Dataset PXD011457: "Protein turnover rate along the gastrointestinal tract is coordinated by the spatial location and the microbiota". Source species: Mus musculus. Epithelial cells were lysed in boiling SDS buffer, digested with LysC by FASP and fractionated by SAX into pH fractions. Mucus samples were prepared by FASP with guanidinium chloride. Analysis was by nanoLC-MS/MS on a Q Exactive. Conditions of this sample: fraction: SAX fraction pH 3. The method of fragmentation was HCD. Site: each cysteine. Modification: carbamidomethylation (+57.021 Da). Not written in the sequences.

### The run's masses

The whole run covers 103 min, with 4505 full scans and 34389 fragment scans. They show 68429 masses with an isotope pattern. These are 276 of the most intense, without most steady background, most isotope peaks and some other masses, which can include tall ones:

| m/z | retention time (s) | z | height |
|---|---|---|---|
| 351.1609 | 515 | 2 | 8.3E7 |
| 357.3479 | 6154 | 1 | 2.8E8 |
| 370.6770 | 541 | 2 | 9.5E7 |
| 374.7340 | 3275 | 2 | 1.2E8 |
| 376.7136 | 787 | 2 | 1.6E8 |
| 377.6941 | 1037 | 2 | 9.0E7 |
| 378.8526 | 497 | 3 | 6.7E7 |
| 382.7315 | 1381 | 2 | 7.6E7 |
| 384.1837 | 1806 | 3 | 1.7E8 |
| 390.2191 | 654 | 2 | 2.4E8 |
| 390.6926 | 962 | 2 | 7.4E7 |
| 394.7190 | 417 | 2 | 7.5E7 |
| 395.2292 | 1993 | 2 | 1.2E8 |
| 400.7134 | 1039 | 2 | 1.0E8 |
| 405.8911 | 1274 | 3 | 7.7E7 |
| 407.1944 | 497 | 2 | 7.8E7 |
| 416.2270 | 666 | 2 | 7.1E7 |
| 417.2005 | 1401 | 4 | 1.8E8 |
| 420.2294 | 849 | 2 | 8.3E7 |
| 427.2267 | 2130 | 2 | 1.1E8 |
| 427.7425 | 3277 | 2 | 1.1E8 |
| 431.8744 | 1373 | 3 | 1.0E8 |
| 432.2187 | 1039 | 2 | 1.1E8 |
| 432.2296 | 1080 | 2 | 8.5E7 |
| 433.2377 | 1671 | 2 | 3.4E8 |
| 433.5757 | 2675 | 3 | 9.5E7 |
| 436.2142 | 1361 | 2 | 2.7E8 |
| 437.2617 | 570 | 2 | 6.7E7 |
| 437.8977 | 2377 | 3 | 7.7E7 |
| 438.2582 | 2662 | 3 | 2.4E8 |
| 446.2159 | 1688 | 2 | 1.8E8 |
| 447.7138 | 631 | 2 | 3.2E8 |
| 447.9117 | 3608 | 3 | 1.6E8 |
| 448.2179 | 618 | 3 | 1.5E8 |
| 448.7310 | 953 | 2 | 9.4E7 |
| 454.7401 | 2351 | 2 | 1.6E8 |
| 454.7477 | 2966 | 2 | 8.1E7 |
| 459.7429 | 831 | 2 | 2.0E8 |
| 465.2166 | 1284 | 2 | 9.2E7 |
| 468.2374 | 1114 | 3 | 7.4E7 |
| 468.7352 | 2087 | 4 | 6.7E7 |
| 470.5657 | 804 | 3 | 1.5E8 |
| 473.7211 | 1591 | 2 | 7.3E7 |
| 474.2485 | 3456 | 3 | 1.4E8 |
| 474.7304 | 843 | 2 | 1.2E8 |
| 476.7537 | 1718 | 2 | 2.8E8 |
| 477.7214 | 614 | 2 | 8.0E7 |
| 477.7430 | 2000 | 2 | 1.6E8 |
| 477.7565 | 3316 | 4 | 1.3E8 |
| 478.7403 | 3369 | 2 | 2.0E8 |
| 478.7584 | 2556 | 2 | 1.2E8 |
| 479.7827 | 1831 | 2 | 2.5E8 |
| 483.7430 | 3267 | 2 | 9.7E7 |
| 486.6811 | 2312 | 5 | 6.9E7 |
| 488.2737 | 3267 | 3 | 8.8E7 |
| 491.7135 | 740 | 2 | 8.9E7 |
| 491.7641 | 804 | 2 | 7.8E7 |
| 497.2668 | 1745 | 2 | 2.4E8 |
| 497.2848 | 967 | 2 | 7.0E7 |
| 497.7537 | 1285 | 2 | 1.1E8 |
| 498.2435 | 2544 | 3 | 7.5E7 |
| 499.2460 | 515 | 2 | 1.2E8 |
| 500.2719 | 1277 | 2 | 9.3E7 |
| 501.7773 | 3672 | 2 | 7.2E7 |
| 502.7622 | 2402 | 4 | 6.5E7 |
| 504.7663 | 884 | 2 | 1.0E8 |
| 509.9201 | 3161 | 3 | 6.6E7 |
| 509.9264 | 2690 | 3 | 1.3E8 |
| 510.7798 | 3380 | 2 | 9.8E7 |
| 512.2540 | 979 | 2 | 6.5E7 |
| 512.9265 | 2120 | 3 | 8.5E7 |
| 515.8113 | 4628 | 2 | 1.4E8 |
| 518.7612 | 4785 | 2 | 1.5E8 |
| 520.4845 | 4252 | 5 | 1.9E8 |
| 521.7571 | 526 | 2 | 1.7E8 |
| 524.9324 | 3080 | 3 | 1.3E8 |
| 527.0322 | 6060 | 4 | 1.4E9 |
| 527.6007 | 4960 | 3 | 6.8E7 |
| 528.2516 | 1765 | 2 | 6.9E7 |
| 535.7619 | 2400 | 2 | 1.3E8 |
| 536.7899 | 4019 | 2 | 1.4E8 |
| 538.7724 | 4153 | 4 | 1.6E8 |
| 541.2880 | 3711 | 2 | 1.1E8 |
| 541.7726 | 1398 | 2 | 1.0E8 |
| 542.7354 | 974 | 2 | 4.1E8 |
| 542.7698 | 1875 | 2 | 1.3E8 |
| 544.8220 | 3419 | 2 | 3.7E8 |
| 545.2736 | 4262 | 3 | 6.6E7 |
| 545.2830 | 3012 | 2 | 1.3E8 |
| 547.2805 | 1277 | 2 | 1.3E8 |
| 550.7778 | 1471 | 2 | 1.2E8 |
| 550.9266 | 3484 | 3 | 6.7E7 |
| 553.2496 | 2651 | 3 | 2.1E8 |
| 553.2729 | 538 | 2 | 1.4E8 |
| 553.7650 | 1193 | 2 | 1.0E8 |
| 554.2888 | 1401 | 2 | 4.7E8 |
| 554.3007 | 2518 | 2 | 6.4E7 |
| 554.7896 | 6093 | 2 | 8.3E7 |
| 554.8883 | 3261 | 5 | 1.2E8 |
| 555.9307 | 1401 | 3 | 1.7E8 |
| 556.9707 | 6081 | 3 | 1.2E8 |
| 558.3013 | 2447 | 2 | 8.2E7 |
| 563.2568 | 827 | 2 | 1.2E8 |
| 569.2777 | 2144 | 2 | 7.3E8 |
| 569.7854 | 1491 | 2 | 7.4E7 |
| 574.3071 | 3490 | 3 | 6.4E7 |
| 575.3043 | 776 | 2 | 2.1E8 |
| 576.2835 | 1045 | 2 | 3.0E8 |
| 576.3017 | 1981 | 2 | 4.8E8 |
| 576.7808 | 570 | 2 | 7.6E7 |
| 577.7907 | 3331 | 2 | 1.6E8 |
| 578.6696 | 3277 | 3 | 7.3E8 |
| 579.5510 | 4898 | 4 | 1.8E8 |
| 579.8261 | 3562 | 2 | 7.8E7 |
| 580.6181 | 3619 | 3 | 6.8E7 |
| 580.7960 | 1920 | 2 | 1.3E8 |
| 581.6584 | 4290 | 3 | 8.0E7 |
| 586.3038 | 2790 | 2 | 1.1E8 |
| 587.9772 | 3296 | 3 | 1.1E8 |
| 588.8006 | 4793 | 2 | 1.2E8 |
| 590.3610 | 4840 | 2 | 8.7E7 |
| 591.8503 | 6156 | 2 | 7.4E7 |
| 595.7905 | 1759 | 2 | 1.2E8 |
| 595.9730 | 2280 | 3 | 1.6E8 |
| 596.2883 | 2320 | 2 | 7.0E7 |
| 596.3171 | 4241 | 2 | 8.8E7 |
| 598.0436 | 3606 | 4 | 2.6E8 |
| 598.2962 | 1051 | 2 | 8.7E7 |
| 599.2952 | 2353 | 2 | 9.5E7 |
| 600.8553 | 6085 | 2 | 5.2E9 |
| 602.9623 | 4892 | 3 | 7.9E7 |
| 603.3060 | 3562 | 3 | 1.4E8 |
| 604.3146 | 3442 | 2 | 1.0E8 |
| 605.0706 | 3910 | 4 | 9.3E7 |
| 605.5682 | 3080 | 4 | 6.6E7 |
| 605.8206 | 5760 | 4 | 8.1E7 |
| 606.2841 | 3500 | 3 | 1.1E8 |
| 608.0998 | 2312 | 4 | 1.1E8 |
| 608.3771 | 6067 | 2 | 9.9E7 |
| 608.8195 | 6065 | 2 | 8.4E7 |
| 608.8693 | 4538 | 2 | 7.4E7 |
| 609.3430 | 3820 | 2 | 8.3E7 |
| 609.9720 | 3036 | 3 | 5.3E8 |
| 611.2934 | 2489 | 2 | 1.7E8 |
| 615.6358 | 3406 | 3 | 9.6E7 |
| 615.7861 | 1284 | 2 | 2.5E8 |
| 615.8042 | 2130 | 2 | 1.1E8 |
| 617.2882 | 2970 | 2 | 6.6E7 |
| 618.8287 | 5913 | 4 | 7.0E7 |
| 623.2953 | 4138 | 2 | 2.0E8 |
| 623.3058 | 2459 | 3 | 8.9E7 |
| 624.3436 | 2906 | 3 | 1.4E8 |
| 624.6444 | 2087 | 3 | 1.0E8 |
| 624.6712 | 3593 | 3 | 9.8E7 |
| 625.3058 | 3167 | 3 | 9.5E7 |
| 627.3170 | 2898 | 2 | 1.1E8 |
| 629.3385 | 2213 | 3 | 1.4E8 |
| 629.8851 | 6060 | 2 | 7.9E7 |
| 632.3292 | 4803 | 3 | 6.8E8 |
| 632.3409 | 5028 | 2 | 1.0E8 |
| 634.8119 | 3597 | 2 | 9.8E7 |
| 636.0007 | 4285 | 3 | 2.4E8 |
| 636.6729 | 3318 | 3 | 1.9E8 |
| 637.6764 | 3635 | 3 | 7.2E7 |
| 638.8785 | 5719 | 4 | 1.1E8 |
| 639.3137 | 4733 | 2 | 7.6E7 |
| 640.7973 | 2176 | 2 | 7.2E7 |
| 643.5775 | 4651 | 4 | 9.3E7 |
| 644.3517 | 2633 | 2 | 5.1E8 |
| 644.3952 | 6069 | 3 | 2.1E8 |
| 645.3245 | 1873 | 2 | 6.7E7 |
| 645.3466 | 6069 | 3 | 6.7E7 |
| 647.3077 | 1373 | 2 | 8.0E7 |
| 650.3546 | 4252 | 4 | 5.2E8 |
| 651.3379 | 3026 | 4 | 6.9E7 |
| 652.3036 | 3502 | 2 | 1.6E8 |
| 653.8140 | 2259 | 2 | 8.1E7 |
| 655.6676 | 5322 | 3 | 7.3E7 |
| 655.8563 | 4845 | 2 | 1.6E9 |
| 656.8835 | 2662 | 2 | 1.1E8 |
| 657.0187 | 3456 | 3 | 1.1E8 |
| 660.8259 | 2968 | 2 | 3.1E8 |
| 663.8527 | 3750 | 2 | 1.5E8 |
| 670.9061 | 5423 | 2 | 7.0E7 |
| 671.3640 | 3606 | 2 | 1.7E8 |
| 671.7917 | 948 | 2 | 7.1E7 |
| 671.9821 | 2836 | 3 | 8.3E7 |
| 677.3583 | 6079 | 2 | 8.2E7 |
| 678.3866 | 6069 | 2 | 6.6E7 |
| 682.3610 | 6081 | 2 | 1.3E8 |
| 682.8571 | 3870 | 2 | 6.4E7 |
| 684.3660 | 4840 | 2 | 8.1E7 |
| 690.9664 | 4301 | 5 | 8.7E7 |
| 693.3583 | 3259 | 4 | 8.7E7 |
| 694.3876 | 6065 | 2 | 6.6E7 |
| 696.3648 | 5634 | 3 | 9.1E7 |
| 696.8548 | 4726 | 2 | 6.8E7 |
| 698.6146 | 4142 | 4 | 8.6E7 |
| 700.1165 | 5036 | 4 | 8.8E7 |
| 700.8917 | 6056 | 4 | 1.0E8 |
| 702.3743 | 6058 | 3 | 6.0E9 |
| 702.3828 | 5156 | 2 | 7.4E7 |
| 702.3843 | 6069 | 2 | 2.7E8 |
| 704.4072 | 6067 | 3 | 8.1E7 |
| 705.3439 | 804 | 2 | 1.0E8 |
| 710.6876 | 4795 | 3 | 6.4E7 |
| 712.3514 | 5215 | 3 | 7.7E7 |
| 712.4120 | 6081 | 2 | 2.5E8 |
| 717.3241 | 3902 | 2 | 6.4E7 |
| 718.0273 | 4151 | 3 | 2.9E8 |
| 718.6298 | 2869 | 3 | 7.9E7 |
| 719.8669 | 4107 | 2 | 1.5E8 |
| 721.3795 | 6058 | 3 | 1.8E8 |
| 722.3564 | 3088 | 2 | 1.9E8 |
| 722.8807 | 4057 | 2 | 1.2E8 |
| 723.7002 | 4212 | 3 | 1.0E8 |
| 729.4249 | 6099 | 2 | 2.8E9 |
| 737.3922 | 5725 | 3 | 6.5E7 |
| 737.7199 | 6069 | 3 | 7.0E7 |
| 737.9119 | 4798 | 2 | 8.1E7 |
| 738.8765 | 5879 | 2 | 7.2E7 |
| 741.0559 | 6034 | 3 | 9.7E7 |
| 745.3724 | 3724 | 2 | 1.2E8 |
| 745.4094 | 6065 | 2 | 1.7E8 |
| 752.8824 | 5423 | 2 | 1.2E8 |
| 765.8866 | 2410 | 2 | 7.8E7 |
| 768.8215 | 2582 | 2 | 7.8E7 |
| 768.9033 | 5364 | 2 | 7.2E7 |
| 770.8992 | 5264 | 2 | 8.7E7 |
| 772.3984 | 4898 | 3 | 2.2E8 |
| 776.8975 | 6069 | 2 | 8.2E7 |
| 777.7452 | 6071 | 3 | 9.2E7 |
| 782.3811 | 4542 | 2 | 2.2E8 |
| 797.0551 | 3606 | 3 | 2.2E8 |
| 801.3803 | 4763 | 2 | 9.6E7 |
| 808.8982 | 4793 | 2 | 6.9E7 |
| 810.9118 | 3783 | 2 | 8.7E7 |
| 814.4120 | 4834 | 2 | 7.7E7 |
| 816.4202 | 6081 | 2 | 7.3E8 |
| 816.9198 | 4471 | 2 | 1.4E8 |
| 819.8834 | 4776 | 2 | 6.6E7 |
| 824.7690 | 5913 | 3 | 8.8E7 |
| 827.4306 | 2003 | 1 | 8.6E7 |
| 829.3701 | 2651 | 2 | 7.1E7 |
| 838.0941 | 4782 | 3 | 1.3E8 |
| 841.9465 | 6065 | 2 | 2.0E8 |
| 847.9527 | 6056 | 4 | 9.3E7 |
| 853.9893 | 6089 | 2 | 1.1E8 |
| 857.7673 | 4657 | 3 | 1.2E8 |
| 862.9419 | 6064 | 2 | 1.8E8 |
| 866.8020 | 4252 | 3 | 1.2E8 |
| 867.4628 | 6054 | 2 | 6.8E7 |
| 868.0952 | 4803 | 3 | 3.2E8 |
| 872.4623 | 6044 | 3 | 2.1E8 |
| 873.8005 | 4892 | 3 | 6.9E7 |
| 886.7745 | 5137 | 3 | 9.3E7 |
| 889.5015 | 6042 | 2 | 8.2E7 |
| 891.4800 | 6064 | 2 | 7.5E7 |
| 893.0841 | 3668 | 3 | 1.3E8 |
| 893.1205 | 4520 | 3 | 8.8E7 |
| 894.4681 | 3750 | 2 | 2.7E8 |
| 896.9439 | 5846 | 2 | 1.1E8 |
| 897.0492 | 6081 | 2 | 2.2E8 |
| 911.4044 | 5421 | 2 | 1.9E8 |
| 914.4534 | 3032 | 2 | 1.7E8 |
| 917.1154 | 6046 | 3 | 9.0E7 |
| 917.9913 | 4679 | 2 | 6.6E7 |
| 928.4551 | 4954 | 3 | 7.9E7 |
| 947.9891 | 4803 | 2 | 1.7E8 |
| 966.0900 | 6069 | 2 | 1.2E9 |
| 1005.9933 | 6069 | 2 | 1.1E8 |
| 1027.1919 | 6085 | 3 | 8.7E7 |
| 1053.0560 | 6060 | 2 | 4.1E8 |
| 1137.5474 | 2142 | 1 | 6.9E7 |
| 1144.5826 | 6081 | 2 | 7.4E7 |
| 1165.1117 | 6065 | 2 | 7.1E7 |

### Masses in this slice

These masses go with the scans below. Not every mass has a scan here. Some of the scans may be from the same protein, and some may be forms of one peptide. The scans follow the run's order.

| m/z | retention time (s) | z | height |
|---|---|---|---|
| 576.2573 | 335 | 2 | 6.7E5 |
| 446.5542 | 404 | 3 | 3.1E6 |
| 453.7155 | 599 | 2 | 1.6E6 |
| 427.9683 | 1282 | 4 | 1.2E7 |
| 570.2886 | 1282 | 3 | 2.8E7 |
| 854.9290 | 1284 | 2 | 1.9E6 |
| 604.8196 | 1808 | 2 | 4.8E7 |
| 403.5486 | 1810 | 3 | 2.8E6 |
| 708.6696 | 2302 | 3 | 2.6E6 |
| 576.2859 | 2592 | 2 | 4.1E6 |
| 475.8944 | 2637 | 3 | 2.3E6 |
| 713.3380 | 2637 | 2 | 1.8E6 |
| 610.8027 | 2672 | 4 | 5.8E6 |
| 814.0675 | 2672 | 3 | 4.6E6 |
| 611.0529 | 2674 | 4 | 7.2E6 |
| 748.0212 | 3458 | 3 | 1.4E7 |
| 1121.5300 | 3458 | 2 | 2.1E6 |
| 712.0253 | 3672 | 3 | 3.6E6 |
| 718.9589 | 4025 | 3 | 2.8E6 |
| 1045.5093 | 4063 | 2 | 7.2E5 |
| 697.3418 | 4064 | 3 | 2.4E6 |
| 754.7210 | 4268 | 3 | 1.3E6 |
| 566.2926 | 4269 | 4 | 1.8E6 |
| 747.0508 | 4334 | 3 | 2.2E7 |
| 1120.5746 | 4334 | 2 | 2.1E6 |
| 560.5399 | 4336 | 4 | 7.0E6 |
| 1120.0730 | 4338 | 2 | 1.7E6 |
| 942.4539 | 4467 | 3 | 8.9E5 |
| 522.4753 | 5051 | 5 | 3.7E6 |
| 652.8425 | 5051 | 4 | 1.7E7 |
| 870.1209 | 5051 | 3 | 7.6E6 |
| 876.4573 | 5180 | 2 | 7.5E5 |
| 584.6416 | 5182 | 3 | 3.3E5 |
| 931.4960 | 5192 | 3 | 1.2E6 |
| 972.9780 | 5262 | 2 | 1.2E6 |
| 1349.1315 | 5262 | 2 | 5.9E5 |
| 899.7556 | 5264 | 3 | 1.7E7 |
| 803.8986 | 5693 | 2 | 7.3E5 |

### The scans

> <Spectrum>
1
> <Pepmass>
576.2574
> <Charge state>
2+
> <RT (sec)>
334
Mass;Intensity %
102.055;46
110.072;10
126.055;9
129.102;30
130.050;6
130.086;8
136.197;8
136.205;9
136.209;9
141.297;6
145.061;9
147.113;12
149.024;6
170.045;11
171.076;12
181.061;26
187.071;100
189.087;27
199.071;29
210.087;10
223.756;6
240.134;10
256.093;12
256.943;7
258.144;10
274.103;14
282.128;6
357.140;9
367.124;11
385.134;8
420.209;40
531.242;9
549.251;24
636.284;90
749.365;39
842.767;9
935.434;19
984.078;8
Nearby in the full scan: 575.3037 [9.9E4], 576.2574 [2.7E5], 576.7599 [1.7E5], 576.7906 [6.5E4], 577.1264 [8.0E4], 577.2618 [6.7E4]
Call: ESGELSEGSEK - 0.99
Protein: Proliferation marker protein Ki-67 (Mki67, E9PVX6)
Peak assignments: 187.071 -> internal GE; 636.284 -> y6; 102.055 -> a1; 420.209 -> y4; 749.365 -> y7; 129.102 -> y1-H2O; 199.071 -> b2-H2O; 189.087 -> a2; 549.251 -> y5; 935.434 -> y9; 274.103 -> b3; 256.093 -> b3-H2O; 147.113 -> y1; 258.144 -> y2-H2O; 531.242 -> y5-H2O; 145.061 -> internal SG; 385.134 -> b4-H2O; 130.086 -> y1-NH3

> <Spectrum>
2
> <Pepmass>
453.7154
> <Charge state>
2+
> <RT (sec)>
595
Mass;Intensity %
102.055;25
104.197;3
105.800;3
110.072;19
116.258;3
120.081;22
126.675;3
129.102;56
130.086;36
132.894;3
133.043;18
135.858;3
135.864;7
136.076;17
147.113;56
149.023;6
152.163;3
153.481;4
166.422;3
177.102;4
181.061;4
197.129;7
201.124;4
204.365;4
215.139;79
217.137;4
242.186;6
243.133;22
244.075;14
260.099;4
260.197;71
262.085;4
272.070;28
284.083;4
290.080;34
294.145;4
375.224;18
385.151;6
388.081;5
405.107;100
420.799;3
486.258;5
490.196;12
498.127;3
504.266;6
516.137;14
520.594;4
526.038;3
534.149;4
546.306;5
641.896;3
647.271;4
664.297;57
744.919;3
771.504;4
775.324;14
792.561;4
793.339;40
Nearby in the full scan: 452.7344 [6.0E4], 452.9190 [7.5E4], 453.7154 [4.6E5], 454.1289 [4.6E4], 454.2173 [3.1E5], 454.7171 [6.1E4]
Call: LECEDIK - 0.99
Protein: Proliferation marker protein Ki-67 (Mki67, E9PVX6)
Peak assignments: 405.107 -> internal CED; 215.139 -> a2; 260.197 -> y2; 664.297 -> y5; 129.102 -> y1-H2O; 147.113 -> y1; 793.339 -> y6; 130.086 -> y1-NH3; 290.080 -> internal EC; 272.070 -> internal EC-H2O; 102.055 -> imm. E; 243.133 -> b2; 375.224 -> y3; 133.043 -> imm. C(cam); 775.324 -> y6-H2O; 504.266 -> y4; 385.151 -> b3-H2O; 242.186 -> y2-H2O; 486.258 -> y4-H2O; 647.271 -> y5-NH3; 262.085 -> internal EC-CO; 534.149 -> internal ECED

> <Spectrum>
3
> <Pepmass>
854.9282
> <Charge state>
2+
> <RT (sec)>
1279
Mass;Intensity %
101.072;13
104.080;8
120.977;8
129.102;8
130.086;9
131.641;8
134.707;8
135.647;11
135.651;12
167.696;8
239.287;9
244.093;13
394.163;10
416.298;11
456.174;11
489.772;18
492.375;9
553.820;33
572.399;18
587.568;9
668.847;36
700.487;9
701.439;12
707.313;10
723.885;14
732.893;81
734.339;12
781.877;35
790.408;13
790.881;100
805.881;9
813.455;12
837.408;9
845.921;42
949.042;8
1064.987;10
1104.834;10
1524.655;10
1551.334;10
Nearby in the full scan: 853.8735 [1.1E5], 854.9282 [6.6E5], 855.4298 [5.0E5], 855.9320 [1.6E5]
Call: EDQTEYLEERRIK - 0.99
Protein: Heat shock protein HSP 90-alpha (Hsp90aa1, P07901)
Peak assignments: 732.893 -> y11^2; 845.921 -> precursor-H2O^2; 781.877 -> b12^2; 553.820 -> y8^2; 572.399 -> y4; 723.885 -> y11-H2O^2; 244.093 -> internal DQ; 101.072 -> imm. Q; 790.408 -> y12^2; 813.455 -> y6-NH3; 701.439 -> y5; 416.298 -> y3; 456.174 -> b4-H2O; 394.163 -> internal TEY; 130.086 -> y1-NH3; 129.102 -> y1-H2O

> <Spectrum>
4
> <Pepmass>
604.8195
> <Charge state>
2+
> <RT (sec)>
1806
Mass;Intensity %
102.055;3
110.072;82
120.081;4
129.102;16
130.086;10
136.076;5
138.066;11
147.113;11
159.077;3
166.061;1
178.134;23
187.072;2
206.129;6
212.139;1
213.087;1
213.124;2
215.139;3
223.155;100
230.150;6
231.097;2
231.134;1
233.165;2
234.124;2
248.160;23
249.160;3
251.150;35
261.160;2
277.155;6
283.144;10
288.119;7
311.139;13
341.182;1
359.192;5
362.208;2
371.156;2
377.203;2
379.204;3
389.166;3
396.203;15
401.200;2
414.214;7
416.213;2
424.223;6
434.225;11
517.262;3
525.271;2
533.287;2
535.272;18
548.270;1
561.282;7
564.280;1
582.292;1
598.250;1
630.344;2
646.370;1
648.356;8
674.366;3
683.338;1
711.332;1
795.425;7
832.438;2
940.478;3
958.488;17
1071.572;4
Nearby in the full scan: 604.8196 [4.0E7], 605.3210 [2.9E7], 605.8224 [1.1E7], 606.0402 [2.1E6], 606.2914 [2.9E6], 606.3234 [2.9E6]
Call: HIYFITGETK - 0.99
Protein: Heat shock protein HSP 90-alpha (Hsp90aa1, P07901)
Peak assignments: 223.155 -> a2; 110.072 -> imm. H; 251.150 -> b2; 248.160 -> y2; 535.272 -> y5; 958.488 -> y8; 129.102 -> y1-H2O; 396.203 -> b3-H2O; 311.139 -> internal YF; 147.113 -> y1; 434.225 -> y4; 130.086 -> y1-NH3; 283.144 -> internal YF-CO; 648.356 -> y6; 288.119 -> internal TGE; 561.282 -> b4; 795.425 -> y7; 414.214 -> b3; 277.155 -> internal IY; 424.223 -> internal IYF; 230.150 -> y2-H2O; 136.076 -> imm. Y; 359.192 -> y3-H2O; 120.081 -> imm. F; 1071.572 -> y9; 215.139 -> internal IT; 159.077 -> internal TG; 389.166 -> internal TGET; 249.160 -> internal IY-CO; 517.262 -> y5-H2O; 379.204 -> b6-H2O^2; 674.366 -> b5; 102.055 -> imm. E; 940.478 -> y8-H2O; 416.213 -> y4-H2O; 233.165 -> internal FI-CO; 533.287 -> a4; 377.203 -> y3; 525.271 -> internal YFIT; 362.208 -> internal FIT; 187.072 -> internal GE; 261.160 -> internal FI; 401.200 -> internal ITGE; 832.438 -> b7; 231.097 -> internal ET; 630.344 -> y6-H2O; 213.087 -> internal ET-H2O; 231.134 -> y2-NH3; 646.370 -> a5

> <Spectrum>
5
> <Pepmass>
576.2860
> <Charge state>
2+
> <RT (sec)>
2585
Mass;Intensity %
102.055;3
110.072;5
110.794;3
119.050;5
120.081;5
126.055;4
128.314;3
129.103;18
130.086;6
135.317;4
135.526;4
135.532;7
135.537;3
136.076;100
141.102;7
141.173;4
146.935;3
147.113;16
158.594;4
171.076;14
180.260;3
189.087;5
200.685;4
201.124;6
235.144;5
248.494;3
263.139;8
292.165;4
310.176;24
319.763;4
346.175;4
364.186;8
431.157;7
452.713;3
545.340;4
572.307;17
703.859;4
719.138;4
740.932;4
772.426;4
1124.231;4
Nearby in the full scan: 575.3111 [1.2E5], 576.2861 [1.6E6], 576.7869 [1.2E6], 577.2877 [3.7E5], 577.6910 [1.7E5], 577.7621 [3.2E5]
Call: ESYSIYVYK - 0.80
Protein: H2B.U histone 2 (H2bu2, Q9D2U9) (or a close relative), if the peptide is right
Peak assignments: 136.076 -> imm. Y; 310.176 -> y2; 129.103 -> y1-H2O; 572.307 -> y4; 147.113 -> y1; 364.186 -> internal YSI; 263.139 -> internal YV; 130.086 -> y1-NH3; 201.124 -> internal SI; 235.144 -> internal YV-CO; 189.087 -> a2; 772.426 -> y6; 292.165 -> y2-H2O; 346.175 -> internal YSI-H2O; 102.055 -> a1

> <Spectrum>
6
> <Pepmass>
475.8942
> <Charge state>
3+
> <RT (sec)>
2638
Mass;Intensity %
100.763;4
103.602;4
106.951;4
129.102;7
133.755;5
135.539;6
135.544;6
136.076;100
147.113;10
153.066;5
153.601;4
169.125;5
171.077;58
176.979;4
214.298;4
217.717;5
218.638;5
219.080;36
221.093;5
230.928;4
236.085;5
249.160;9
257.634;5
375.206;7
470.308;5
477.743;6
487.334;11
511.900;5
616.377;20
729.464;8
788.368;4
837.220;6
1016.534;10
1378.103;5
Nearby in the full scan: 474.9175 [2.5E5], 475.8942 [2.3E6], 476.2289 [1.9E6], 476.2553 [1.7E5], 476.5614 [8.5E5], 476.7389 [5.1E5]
Call: DMYGDDLEARIK - 0.90
Protein: SNW domain-containing protein 1 (Snw1, Q9CSN1)
Peak assignments: 136.076 -> imm. Y; 219.080 -> a2; 616.377 -> y5; 487.334 -> y4; 147.113 -> y1; 1016.534 -> y9; 729.464 -> y6; 129.102 -> y1-H2O; 470.308 -> y4-NH3; 221.093 -> internal YG

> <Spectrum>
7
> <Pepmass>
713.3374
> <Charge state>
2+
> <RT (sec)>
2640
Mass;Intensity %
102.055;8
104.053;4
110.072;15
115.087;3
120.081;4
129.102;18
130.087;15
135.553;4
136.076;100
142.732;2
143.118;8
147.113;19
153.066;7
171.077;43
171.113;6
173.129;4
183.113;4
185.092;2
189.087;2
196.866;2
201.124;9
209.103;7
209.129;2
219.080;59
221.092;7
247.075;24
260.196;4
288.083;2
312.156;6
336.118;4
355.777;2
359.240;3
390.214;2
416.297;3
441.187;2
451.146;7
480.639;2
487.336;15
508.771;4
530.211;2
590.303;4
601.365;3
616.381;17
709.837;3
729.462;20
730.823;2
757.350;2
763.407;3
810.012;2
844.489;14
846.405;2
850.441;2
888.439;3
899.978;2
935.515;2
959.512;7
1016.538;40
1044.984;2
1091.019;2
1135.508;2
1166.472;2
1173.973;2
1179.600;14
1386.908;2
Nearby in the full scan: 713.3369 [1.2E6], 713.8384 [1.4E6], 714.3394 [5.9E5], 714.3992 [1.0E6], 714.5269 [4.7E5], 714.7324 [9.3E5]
Same neutral mass as scan 6, at another charge and at about the same time. Recurring here: that scan's y1, y4, y5, y6 and y9.
Call: DMYGDDLEARIK - 0.99
Protein: SNW domain-containing protein 1 (Snw1, Q9CSN1)
Peak assignments: 136.076 -> imm. Y; 219.080 -> a2; 1016.538 -> y9; 247.075 -> b2; 729.462 -> y6; 147.113 -> y1; 129.102 -> y1-H2O; 616.381 -> y5; 487.336 -> y4; 130.087 -> y1-NH3; 1179.600 -> y10; 844.489 -> y7; 102.055 -> imm. E; 221.092 -> internal YG; 959.512 -> y8; 451.146 -> internal YGDD; 104.053 -> imm. M; 336.118 -> internal YGD; 260.196 -> y2; 508.771 -> y9^2; 590.303 -> y10^2; 416.297 -> y3; 288.083 -> internal GDD; 1166.472 -> b10

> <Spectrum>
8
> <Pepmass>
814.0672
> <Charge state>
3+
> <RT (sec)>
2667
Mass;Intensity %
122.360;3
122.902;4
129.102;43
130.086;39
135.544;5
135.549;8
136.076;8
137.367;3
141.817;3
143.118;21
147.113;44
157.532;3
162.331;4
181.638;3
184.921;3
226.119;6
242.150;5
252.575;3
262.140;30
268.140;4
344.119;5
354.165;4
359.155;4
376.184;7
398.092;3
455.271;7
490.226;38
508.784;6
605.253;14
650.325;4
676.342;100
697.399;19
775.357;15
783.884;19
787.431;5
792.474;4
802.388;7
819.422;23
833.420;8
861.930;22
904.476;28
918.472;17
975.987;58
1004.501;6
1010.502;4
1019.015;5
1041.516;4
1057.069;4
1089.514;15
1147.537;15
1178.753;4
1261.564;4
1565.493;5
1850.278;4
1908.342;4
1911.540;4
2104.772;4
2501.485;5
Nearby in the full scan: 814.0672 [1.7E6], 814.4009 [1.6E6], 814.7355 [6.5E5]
Call: GLQRLEYRGYDSAGVGLDGGNDK - 0.99
Protein: Glutamine--fructose-6-phosphate aminotransferase [isomerizing] 1 (Gfpt1, P47856)
Peak assignments: 676.342 -> b11^2; 975.987 -> b18^2; 147.113 -> y1; 129.102 -> y1-H2O; 130.086 -> y1-NH3; 490.226 -> y5; 262.140 -> y2; 861.930 -> b16^2; 143.118 -> a2; 783.884 -> b14^2; 697.399 -> b6; 918.472 -> b17^2; 1147.537 -> b22^2; 775.357 -> y8; 1089.514 -> y12; 605.253 -> y6; 136.076 -> imm. Y; 833.420 -> b15^2; 376.184 -> y3; 455.271 -> b4; 1004.501 -> b19^2; 508.784 -> b8^2; 344.119 -> internal DGGN; 242.150 -> internal LQ; 359.155 -> y3-NH3

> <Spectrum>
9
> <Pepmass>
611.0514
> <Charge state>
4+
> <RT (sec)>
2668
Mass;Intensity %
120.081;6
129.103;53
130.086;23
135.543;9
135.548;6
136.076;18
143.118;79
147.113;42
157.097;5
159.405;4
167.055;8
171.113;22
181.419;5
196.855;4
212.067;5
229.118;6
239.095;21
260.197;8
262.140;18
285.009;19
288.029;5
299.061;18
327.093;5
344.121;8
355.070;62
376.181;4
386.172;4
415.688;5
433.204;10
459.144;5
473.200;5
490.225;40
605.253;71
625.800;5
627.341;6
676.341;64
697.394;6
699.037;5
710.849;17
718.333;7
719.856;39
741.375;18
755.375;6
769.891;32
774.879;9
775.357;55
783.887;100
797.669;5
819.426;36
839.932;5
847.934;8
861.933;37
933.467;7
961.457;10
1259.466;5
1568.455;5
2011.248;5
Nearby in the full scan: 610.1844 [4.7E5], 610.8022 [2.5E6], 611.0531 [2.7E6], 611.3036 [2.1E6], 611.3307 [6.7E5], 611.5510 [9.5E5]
Call: GLQRLEYRGYDSAGVGLDGGNDK via the M+1 peak - 0.99
Protein: Glutamine--fructose-6-phosphate aminotransferase [isomerizing] 1 (Gfpt1, P47856)
Peak assignments: 783.887 -> b14^2; 143.118 -> a2; 605.253 -> y6; 676.341 -> b11^2; 775.357 -> y8; 129.103 -> y1-H2O; 147.113 -> y1; 490.225 -> y5; 719.856 -> b12^2; 861.933 -> b16^2; 130.086 -> y1-NH3; 171.113 -> b2; 136.076 -> imm. Y; 262.140 -> y2; 710.849 -> b12-H2O^2; 433.204 -> y4; 774.879 -> b14-H2O^2; 344.121 -> internal DGGN; 718.333 -> y7; 697.394 -> b6; 229.118 -> internal LD; 755.375 -> b13^2; 157.097 -> internal GV; 473.200 -> y5-NH3; 376.181 -> y3

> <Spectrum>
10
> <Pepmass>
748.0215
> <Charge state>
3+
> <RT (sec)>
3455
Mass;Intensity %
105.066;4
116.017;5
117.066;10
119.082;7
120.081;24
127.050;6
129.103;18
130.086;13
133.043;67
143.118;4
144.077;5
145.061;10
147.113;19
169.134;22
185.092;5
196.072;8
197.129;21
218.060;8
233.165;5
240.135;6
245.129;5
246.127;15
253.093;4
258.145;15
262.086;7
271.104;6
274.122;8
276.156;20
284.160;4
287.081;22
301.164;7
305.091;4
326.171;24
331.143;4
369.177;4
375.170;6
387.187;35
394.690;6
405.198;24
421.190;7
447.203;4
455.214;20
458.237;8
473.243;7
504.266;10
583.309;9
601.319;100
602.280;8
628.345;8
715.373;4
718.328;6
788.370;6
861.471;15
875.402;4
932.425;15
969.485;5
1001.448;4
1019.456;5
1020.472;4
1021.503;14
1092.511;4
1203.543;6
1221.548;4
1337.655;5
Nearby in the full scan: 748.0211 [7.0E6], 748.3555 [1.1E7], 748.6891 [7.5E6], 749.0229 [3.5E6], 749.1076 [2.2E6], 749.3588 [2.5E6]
Call: GSCGLSRVDSTTCLFPVEEK - 0.99
Protein: Glutamine--fructose-6-phosphate aminotransferase [isomerizing] 1 (Gfpt1, P47856)
Peak assignments: 601.319 -> y5; 133.043 -> imm. C(cam); 387.187 -> y3-H2O; 120.081 -> imm. F; 326.171 -> internal PVE; 405.198 -> y3; 169.134 -> internal PV-CO; 287.081 -> b3-H2O; 197.129 -> internal PV; 455.214 -> internal PVEE; 276.156 -> y2; 147.113 -> y1; 129.103 -> y1-H2O; 861.471 -> y7; 932.425 -> b9; 258.145 -> y2-H2O; 246.127 -> internal CL-CO; 1021.503 -> y8; 130.086 -> y1-NH3; 117.066 -> a2; 504.266 -> y4; 145.061 -> b2; 583.309 -> y5-H2O; 274.122 -> internal CL; 218.060 -> internal CG; 602.280 -> b12-H2O^2; 458.237 -> internal SRVD; 262.086 -> internal TC; 421.190 -> internal CLF; 301.164 -> y5^2; 718.328 -> b7; 127.050 -> b2-H2O; 375.170 -> internal TCL; 1203.543 -> b12-H2O; 1019.456 -> b10; 969.485 -> y17^2; 245.129 -> internal FP; 305.091 -> b3; 1001.448 -> b10-H2O; 331.143 -> internal CGL; 1221.548 -> b12

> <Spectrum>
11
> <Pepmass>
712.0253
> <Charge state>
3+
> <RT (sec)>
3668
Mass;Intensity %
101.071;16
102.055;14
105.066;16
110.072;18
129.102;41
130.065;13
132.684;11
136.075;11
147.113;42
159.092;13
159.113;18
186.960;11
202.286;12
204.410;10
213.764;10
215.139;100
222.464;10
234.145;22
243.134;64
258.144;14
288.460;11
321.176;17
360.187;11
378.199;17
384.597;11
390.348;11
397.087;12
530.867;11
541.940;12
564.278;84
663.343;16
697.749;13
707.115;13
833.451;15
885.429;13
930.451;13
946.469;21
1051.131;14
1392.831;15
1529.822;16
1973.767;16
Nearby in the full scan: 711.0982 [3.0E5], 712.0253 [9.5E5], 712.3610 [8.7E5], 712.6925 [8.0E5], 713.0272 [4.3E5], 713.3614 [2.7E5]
Call: LEECVRSIQADGLVWGSSK - 0.90
Protein: Elongation factor 1-beta (Eef1b, O70251)
Peak assignments: 215.139 -> a2; 564.278 -> y5; 243.134 -> b2; 147.113 -> y1; 129.102 -> y1-H2O; 234.145 -> y2; 946.469 -> y17^2; 378.199 -> y4; 321.176 -> y3; 663.343 -> y6; 101.071 -> imm. Q; 833.451 -> y8; 102.055 -> imm. E; 159.092 -> imm. W; 360.187 -> y4-H2O

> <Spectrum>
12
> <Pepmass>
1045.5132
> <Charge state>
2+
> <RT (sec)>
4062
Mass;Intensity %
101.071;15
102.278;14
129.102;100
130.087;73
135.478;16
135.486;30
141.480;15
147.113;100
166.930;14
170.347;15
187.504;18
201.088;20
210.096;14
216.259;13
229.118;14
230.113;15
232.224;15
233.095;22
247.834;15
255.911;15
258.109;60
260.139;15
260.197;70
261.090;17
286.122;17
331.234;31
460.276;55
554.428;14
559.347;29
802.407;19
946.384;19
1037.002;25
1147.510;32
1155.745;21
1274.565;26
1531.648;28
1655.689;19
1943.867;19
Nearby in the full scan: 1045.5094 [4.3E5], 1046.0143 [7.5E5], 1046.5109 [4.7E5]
Call: EMAEERAESLQQEVEALK - 0.90
Protein: Dynactin subunit 1 (Dctn1, O08788)
Peak assignments: 129.102 -> y1-H2O; 147.113 -> y1; 130.087 -> y1-NH3; 260.197 -> y2; 258.109 -> internal QE; 460.276 -> y4; 331.234 -> y3; 559.347 -> y5; 1274.565 -> b11; 1037.002 -> precursor-NH3^2; 233.095 -> a2; 201.088 -> internal AE; 946.384 -> b8; 261.090 -> b2; 230.113 -> internal QE-CO; 101.071 -> imm. Q; 229.118 -> internal EV

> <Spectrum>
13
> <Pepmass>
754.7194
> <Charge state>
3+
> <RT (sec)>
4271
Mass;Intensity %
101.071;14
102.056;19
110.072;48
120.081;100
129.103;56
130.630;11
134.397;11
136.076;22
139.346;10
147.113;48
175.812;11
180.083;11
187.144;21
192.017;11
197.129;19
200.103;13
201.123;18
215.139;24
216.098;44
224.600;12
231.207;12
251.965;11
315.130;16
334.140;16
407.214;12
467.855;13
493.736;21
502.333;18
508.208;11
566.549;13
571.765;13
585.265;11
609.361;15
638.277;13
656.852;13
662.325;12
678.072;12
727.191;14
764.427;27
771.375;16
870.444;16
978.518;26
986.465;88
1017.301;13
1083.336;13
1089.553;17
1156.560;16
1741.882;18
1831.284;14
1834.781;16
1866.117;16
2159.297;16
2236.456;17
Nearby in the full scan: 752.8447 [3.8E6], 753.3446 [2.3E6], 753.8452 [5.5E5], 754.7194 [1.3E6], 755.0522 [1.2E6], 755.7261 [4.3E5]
Call: NTAQGRSAAEVAQDVFDAVGKK - 0.90
Protein: Dehydrogenase/reductase SDR family member 7B (Dhrs7b, Q99J47)
Peak assignments: 120.081 -> imm. F; 986.465 -> b10; 129.103 -> y1-H2O; 147.113 -> y1; 216.098 -> b2; 764.427 -> y7; 978.518 -> y9; 493.736 -> b10^2; 102.056 -> imm. E; 502.333 -> y5; 1089.553 -> y10-NH3; 315.130 -> internal AQD; 1156.560 -> b12; 334.140 -> internal FDA; 101.071 -> imm. Q

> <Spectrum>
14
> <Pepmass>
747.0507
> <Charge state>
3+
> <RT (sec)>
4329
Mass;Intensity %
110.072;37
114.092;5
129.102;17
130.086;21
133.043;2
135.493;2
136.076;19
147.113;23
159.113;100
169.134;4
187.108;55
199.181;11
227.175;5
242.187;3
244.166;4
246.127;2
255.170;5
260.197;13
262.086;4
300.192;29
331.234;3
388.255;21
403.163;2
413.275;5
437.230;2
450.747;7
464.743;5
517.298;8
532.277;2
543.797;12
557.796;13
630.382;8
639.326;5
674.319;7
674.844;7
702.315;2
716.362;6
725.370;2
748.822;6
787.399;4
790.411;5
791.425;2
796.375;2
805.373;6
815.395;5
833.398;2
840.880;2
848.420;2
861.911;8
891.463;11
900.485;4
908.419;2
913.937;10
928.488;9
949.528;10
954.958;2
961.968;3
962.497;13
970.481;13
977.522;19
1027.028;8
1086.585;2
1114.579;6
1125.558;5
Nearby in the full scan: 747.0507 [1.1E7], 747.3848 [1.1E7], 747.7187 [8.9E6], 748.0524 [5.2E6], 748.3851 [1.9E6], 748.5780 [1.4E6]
Call: SVLIMGRGYHYATCLEGALK - 0.99
Protein: Glutamine--fructose-6-phosphate aminotransferase [isomerizing] 1 (Gfpt1, P47856)
Peak assignments: 159.113 -> a2; 187.108 -> b2; 110.072 -> imm. H; 300.192 -> b3; 147.113 -> y1; 130.086 -> y1-NH3; 388.255 -> y4; 977.522 -> b9; 136.076 -> imm. Y; 129.102 -> y1-H2O; 557.796 -> b10^2; 970.481 -> y17^2; 962.497 -> y9; 260.197 -> y2; 891.463 -> y8; 199.181 -> internal LI-CO; 949.528 -> a9; 913.937 -> y16^2; 517.298 -> y5; 630.382 -> y6; 1027.028 -> y18^2; 674.844 -> b12^2; 1114.579 -> b10; 716.362 -> b13-H2O^2; 790.411 -> y7; 227.175 -> internal LI; 1125.558 -> y10; 413.275 -> b4; 639.326 -> b11^2; 262.086 -> internal TC; 242.187 -> y2-H2O; 331.234 -> y3; 961.968 -> y17-NH3^2; 796.375 -> b14-H2O^2; 954.958 -> b17^2; 1086.585 -> a10; 725.370 -> b13^2; 848.420 -> y15^2; 133.043 -> imm. C(cam); 437.230 -> y8-H2O^2; 403.163 -> internal CLE

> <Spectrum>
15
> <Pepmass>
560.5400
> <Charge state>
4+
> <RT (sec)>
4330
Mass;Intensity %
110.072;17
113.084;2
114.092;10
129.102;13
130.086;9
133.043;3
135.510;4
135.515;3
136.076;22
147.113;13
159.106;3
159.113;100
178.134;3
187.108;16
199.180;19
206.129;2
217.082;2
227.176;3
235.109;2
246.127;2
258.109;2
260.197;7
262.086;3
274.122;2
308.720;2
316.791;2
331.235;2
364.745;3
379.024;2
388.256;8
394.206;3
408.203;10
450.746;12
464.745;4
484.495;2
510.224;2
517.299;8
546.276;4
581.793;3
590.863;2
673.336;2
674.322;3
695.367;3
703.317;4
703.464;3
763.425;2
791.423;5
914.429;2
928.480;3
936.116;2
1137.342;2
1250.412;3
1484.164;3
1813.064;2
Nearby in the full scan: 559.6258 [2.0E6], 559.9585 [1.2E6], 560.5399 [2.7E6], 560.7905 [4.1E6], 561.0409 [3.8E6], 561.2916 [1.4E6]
Same neutral mass as scan 14, in a different charge state and at about the same time. Recurring here: scan 14's b2, y1, y2, y3, y4 and y5.
Call: SVLIMGRGYHYATCLEGALK - 0.90
Protein: Glutamine--fructose-6-phosphate aminotransferase [isomerizing] 1 (Gfpt1, P47856)
Peak assignments: 159.113 -> a2; 136.076 -> imm. Y; 199.180 -> internal LI-CO; 110.072 -> imm. H; 187.108 -> b2; 147.113 -> y1; 129.102 -> y1-H2O; 130.086 -> y1-NH3; 517.299 -> y5; 388.256 -> y4; 260.197 -> y2; 227.176 -> internal LI; 133.043 -> imm. C(cam); 262.086 -> internal TC; 235.109 -> internal YA; 331.235 -> y3; 274.122 -> internal CL; 258.109 -> internal EGA; 246.127 -> internal CL-CO

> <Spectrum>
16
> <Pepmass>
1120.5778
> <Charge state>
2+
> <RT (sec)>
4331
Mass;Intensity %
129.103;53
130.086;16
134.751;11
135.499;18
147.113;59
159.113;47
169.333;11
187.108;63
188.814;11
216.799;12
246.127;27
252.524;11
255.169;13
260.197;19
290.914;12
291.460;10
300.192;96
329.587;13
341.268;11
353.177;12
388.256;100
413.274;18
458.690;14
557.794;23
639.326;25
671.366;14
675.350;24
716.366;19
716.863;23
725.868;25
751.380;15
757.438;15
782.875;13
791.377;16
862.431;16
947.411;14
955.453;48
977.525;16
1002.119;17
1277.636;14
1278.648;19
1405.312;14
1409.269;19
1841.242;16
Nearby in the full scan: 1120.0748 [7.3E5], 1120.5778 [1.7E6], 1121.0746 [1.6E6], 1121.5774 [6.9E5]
Call: SVLIMGRGYHYATCLEGALK via the M+1 peak - 0.99
Protein: Glutamine--fructose-6-phosphate aminotransferase [isomerizing] 1 (Gfpt1, P47856)
Peak assignments: 388.256 -> y4; 300.192 -> b3; 187.108 -> b2; 147.113 -> y1; 129.103 -> y1-H2O; 159.113 -> a2; 639.326 -> b11^2; 716.863 -> b13-H2O^2 isotope; 557.794 -> b10^2; 260.197 -> y2; 716.366 -> b13-H2O^2; 1278.648 -> b11 isotope; 413.274 -> b4; 977.525 -> b9; 130.086 -> y1-NH3; 757.438 -> b7; 1277.636 -> b11

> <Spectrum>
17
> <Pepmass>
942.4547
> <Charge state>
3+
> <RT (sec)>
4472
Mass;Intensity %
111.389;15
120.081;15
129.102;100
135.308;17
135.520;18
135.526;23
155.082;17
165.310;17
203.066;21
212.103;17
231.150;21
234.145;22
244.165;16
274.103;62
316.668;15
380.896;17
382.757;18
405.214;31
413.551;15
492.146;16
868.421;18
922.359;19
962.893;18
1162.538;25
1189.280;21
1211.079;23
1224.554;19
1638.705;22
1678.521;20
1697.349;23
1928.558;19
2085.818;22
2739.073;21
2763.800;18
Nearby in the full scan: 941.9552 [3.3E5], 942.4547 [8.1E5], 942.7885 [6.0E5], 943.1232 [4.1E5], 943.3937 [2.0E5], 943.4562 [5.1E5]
Call: KEFPGLSDVTIAEVDCTAERNVCSK - 0.60
Protein: Thioredoxin domain-containing protein 5 (Txndc5, Q91W90), if the peptide is right
Peak assignments: 129.102 -> y1-H2O; 405.214 -> b3; 1162.538 -> y21^2; 1211.079 -> y22^2; 1638.705 -> y14; 234.145 -> y2; 1224.554 -> y10; 120.081 -> imm. F

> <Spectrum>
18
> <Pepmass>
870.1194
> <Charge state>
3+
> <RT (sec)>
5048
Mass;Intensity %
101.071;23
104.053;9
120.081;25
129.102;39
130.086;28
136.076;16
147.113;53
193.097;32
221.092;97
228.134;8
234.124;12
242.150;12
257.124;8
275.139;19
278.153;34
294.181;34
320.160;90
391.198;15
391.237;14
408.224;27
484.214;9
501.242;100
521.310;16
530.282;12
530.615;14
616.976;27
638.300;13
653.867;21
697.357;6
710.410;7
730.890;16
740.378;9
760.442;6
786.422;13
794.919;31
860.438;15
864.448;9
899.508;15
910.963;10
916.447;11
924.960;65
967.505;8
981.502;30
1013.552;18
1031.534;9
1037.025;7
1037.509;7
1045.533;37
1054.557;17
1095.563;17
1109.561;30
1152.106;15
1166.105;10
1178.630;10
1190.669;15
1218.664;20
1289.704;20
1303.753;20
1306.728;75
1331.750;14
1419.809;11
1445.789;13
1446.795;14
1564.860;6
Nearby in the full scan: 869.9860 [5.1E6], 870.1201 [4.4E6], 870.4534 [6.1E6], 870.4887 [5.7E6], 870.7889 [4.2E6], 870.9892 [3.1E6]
Call: RTAGDHPGRAVQTLQMELQQIMK - 0.99
Protein: Glutamine--fructose-6-phosphate aminotransferase [isomerizing] 1 (Gfpt1, P47856)
Peak assignments: 501.242 -> b5; 924.960 -> b17^2; 147.113 -> y1; 129.102 -> y1-H2O; 1045.533 -> b19^2; 278.153 -> y2; 794.919 -> b15^2; 1109.561 -> b20^2; 981.502 -> b18^2; 130.086 -> y1-NH3; 101.071 -> imm. Q; 1054.557 -> y18^2; 730.890 -> b14^2; 860.438 -> b16^2; 391.237 -> y3; 786.422 -> y13-H2O^2; 638.300 -> b6; 916.447 -> b17-NH3^2; 1166.105 -> b21^2; 104.053 -> imm. M; 484.214 -> b5-NH3; 864.448 -> precursor-NH3^3; 1037.025 -> b19-NH3^2; 760.442 -> y6
Probable second peptide in the scan: GYVLPTARNFVINFK, 2+, precursor 869.99. Ions: 221.092 -> b2; 294.181 -> y2; 320.160 -> b3; 408.224 -> y3; 521.310 -> y4; 1218.664 -> b11; 1306.728 -> y11; 1331.750 -> b12; 1419.809 -> y12; 1445.789 -> b13

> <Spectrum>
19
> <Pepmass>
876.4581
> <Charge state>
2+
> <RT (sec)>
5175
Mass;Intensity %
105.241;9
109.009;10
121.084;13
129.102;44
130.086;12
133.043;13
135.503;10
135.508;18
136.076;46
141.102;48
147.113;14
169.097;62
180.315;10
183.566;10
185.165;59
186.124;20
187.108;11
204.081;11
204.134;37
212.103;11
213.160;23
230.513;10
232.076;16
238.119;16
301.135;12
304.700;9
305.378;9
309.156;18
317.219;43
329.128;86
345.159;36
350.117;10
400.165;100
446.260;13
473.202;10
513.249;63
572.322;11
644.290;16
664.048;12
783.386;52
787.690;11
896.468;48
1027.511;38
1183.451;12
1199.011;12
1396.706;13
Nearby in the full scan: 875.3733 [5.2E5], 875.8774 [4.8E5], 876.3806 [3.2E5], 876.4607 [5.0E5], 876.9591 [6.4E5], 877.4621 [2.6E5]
Call: IVPACAIMISSYELGK - 0.99
Protein: Mitochondrial glutathione transporter SLC25A40 (Slc25a40, Q8BGP6)
Peak assignments: 400.165 -> internal PACA; 329.128 -> internal PAC; 513.249 -> internal PACAI; 185.165 -> a2; 783.386 -> y7; 896.468 -> y8; 136.076 -> imm. Y; 129.102 -> y1-H2O; 317.219 -> y3; 1027.511 -> y9; 204.134 -> y2; 345.159 -> internal CAI; 213.160 -> b2; 186.124 -> y2-H2O; 644.290 -> internal PACAIM; 147.113 -> y1; 446.260 -> y4; 133.043 -> imm. C(cam); 130.086 -> y1-NH3; 187.108 -> y2-NH3

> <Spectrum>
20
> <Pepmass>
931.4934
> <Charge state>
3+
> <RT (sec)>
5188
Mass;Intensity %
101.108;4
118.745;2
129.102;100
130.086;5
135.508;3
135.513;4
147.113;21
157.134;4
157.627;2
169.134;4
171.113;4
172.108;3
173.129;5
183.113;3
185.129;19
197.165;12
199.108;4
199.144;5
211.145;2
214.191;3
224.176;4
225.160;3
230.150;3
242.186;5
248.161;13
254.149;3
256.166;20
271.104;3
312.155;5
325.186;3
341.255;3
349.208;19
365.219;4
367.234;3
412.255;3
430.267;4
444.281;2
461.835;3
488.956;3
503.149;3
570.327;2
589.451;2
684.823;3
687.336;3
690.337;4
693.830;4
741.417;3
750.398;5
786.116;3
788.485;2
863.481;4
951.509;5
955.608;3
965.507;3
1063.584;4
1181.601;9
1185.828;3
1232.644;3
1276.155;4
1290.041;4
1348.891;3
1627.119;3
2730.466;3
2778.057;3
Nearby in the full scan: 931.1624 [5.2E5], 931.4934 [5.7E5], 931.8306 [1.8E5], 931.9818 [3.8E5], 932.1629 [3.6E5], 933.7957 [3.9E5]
Call: KISTPVDVNNREMMLSIINSSITTK via the M+1 peak - 0.50; KISTPVDVNN(+0.98)REMMLSIINSSITTK - 0.20; KISTPVDVN(+0.98)NREMMLSIINSSITTK - 0.15
Protein: T-complex protein 1 subunit gamma (Cct3, P80318)
Peak assignments, assuming the first: 129.102 -> y1-H2O; 147.113 -> y1; 349.208 -> y3; 248.161 -> y2; 1181.601 -> y21^2; 242.186 -> b2; 130.086 -> y1-NH3; 312.155 -> internal PVD; 750.398 -> y7; 430.267 -> b4; 863.481 -> y8; 101.108 -> a1; 224.176 -> b2-H2O; 1063.584 -> y10; 412.255 -> b4-H2O; 741.417 -> b7; 230.150 -> y2-H2O; 214.191 -> a2; 225.160 -> b2-NH3; 444.281 -> y4-H2O

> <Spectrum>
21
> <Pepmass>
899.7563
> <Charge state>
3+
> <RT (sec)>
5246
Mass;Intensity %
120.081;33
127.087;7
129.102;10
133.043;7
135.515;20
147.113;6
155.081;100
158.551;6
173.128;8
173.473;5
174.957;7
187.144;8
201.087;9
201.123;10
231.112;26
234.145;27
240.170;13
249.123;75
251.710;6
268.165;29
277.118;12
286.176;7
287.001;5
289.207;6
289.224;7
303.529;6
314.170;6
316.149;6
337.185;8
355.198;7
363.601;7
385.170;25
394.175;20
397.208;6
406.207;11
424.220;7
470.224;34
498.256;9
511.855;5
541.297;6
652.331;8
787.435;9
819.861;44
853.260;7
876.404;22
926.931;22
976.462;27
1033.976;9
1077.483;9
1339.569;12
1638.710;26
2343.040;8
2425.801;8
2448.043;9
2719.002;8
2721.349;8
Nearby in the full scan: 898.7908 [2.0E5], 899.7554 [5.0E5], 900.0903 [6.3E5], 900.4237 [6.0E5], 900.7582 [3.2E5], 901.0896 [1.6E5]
Call: EFPGLSDVTIAEVDCTAERNVCSK - 0.90
Protein: Thioredoxin domain-containing protein 5 (Txndc5, Q91W90)
Peak assignments: 155.081 -> internal PG; 249.123 -> a2; 819.861 -> y14^2; 470.224 -> internal PGLSD; 120.081 -> imm. F; 268.165 -> internal PGL; 976.462 -> y17^2; 234.145 -> y2; 1638.710 -> y14; 876.404 -> y15^2; 926.931 -> y16^2; 394.175 -> y3; 277.118 -> b2; 1339.569 -> y11; 201.123 -> internal LS; 129.102 -> y1-H2O; 1077.483 -> y19^2; 1033.976 -> y18^2; 201.087 -> internal AE; 173.128 -> internal LS-CO; 127.087 -> internal PG-CO; 286.176 -> internal TIA; 133.043 -> imm. C(cam); 355.198 -> internal PGLS; 147.113 -> y1; 314.170 -> internal IAE; 316.149 -> internal LSD

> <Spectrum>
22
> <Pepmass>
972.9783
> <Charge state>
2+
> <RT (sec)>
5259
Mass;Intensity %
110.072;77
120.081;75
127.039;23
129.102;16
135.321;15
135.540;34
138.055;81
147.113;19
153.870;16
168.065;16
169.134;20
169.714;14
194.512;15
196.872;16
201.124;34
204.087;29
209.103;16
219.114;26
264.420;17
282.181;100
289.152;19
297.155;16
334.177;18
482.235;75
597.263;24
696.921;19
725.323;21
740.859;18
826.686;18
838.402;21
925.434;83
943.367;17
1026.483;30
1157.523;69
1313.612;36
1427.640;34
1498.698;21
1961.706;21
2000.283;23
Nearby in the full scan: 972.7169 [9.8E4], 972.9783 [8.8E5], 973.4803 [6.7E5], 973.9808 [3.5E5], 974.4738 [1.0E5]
Call: LSVFANGVMTSIQDRYGS - 0.99
Protein: ADP-ribosylation factor GTPase-activating protein 3 (Arfgap3, Q9D8S3)
Peak assignments: 282.181 -> b3-H2O; 925.434 -> y8; 482.235 -> y4; 120.081 -> imm. F; 1157.523 -> y10; 1313.612 -> y12; 1427.640 -> y13; 201.124 -> b2; 1026.483 -> y9; 219.114 -> internal FA; 597.263 -> y5; 838.402 -> y7; 725.323 -> y6; 1498.698 -> y14; 334.177 -> internal SVF

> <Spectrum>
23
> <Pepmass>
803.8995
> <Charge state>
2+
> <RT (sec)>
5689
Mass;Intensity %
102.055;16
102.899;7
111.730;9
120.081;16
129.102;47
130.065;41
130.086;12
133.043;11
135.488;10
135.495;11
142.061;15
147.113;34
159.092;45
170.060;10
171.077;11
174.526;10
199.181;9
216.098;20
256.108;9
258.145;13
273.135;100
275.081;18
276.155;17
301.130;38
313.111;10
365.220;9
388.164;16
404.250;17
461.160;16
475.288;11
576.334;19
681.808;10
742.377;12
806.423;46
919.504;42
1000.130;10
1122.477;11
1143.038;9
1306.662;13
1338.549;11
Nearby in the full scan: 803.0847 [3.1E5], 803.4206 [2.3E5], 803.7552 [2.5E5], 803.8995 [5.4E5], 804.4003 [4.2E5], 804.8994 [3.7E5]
Call: NWCNLITETAGSLK - 0.99
Protein: Rho guanine nucleotide exchange factor 1 (Arhgef1, Q61210)
Peak assignments: 273.135 -> a2; 129.102 -> y1-H2O; 806.423 -> y8; 159.092 -> imm. W; 919.504 -> y9; 301.130 -> b2; 147.113 -> y1; 216.098 -> internal AGS; 576.334 -> y6; 275.081 -> internal CN; 404.250 -> y4; 388.164 -> internal CNL; 461.160 -> b3; 102.055 -> imm. E; 1306.662 -> y12; 258.145 -> internal GSL; 130.086 -> y1-NH3; 133.043 -> imm. C(cam); 475.288 -> y5

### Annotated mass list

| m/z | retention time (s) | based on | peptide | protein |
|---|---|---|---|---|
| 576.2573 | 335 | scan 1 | ESGELSEGSEK | Mki67 |
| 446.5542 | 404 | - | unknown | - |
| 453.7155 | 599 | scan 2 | LECEDIK | Mki67 |
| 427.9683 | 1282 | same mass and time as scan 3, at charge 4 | EDQTEYLEERRIK | Hsp90aa1 |
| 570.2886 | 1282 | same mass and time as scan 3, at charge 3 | EDQTEYLEERRIK | Hsp90aa1 |
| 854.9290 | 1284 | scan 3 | EDQTEYLEERRIK | Hsp90aa1 |
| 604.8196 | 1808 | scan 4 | HIYFITGETK | Hsp90aa1 |
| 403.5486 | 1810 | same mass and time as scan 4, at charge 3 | HIYFITGETK | Hsp90aa1 |
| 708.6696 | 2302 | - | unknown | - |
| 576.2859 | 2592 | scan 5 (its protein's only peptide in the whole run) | ESYSIYVYK (uncertain) | H2bu2 (or a close relative), if the peptide is right (rests on one peptide) |
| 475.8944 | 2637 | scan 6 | DMYGDDLEARIK | Snw1 |
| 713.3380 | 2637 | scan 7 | DMYGDDLEARIK | Snw1 |
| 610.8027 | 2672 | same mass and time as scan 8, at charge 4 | GLQRLEYRGYDSAGVGLDGGNDK | Gfpt1 |
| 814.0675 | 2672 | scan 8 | GLQRLEYRGYDSAGVGLDGGNDK | Gfpt1 |
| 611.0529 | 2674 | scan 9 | GLQRLEYRGYDSAGVGLDGGNDK via the M+1 peak | Gfpt1 |
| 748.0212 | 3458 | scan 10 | GSCGLSRVDSTTCLFPVEEK | Gfpt1 |
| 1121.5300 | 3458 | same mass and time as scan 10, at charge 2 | GSCGLSRVDSTTCLFPVEEK | Gfpt1 |
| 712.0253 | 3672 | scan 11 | LEECVRSIQADGLVWGSSK | Eef1b |
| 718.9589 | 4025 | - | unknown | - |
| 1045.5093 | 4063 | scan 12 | EMAEERAESLQQEVEALK | Dctn1 |
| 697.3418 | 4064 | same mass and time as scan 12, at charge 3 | EMAEERAESLQQEVEALK | Dctn1 |
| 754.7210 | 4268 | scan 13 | NTAQGRSAAEVAQDVFDAVGKK | Dhrs7b |
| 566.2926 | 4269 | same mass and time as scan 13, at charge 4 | NTAQGRSAAEVAQDVFDAVGKK | Dhrs7b |
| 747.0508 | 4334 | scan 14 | SVLIMGRGYHYATCLEGALK | Gfpt1 |
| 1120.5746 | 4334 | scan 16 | SVLIMGRGYHYATCLEGALK via the M+1 peak | Gfpt1 |
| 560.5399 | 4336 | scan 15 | SVLIMGRGYHYATCLEGALK | Gfpt1 |
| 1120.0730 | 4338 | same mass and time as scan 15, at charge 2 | SVLIMGRGYHYATCLEGALK | Gfpt1 |
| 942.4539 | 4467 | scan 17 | KEFPGLSDVTIAEVDCTAERNVCSK (uncertain) | Txndc5, if the peptide is right |
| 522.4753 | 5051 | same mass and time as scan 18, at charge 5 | RTAGDHPGRAVQTLQMELQQIMK | Gfpt1 |
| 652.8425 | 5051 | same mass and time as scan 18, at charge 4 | RTAGDHPGRAVQTLQMELQQIMK | Gfpt1 |
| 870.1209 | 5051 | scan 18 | RTAGDHPGRAVQTLQMELQQIMK | Gfpt1 |
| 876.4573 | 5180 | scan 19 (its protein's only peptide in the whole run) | IVPACAIMISSYELGK | Slc25a40 (rests on one peptide) |
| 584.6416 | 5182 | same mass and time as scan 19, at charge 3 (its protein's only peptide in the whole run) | IVPACAIMISSYELGK | Slc25a40 (rests on one peptide) |
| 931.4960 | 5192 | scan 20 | KISTPVDVNNREMMLSIINSSITTK via the M+1 peak (modification uncertain) | Cct3 |
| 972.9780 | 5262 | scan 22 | LSVFANGVMTSIQDRYGS | Arfgap3 |
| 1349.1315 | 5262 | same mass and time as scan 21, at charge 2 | EFPGLSDVTIAEVDCTAERNVCSK | Txndc5 |
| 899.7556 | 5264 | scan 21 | EFPGLSDVTIAEVDCTAERNVCSK | Txndc5 |
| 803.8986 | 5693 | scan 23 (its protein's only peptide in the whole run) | NWCNLITETAGSLK | Arhgef1 (rests on one peptide) |

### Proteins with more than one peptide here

- Scans 1 and 2: 2 peptides of Proliferation marker protein Ki-67 (Mki67, E9PVX6). These scans cover residues 870-880 and 1051-1057 of its 3177 residues.
- Scans 3 and 4: 2 peptides of Heat shock protein HSP 90-alpha (Hsp90aa1, P07901). These scans cover residues 192-204 and 491-500 of its 733 residues.
- Scans 8, 9, 10, 14, 15, 16 and 18: 4 peptides of Glutamine--fructose-6-phosphate aminotransferase [isomerizing] 1 (Gfpt1, P47856). These scans cover residues 26-48, 250-269, 312-334 and 555-574 of its 697 residues.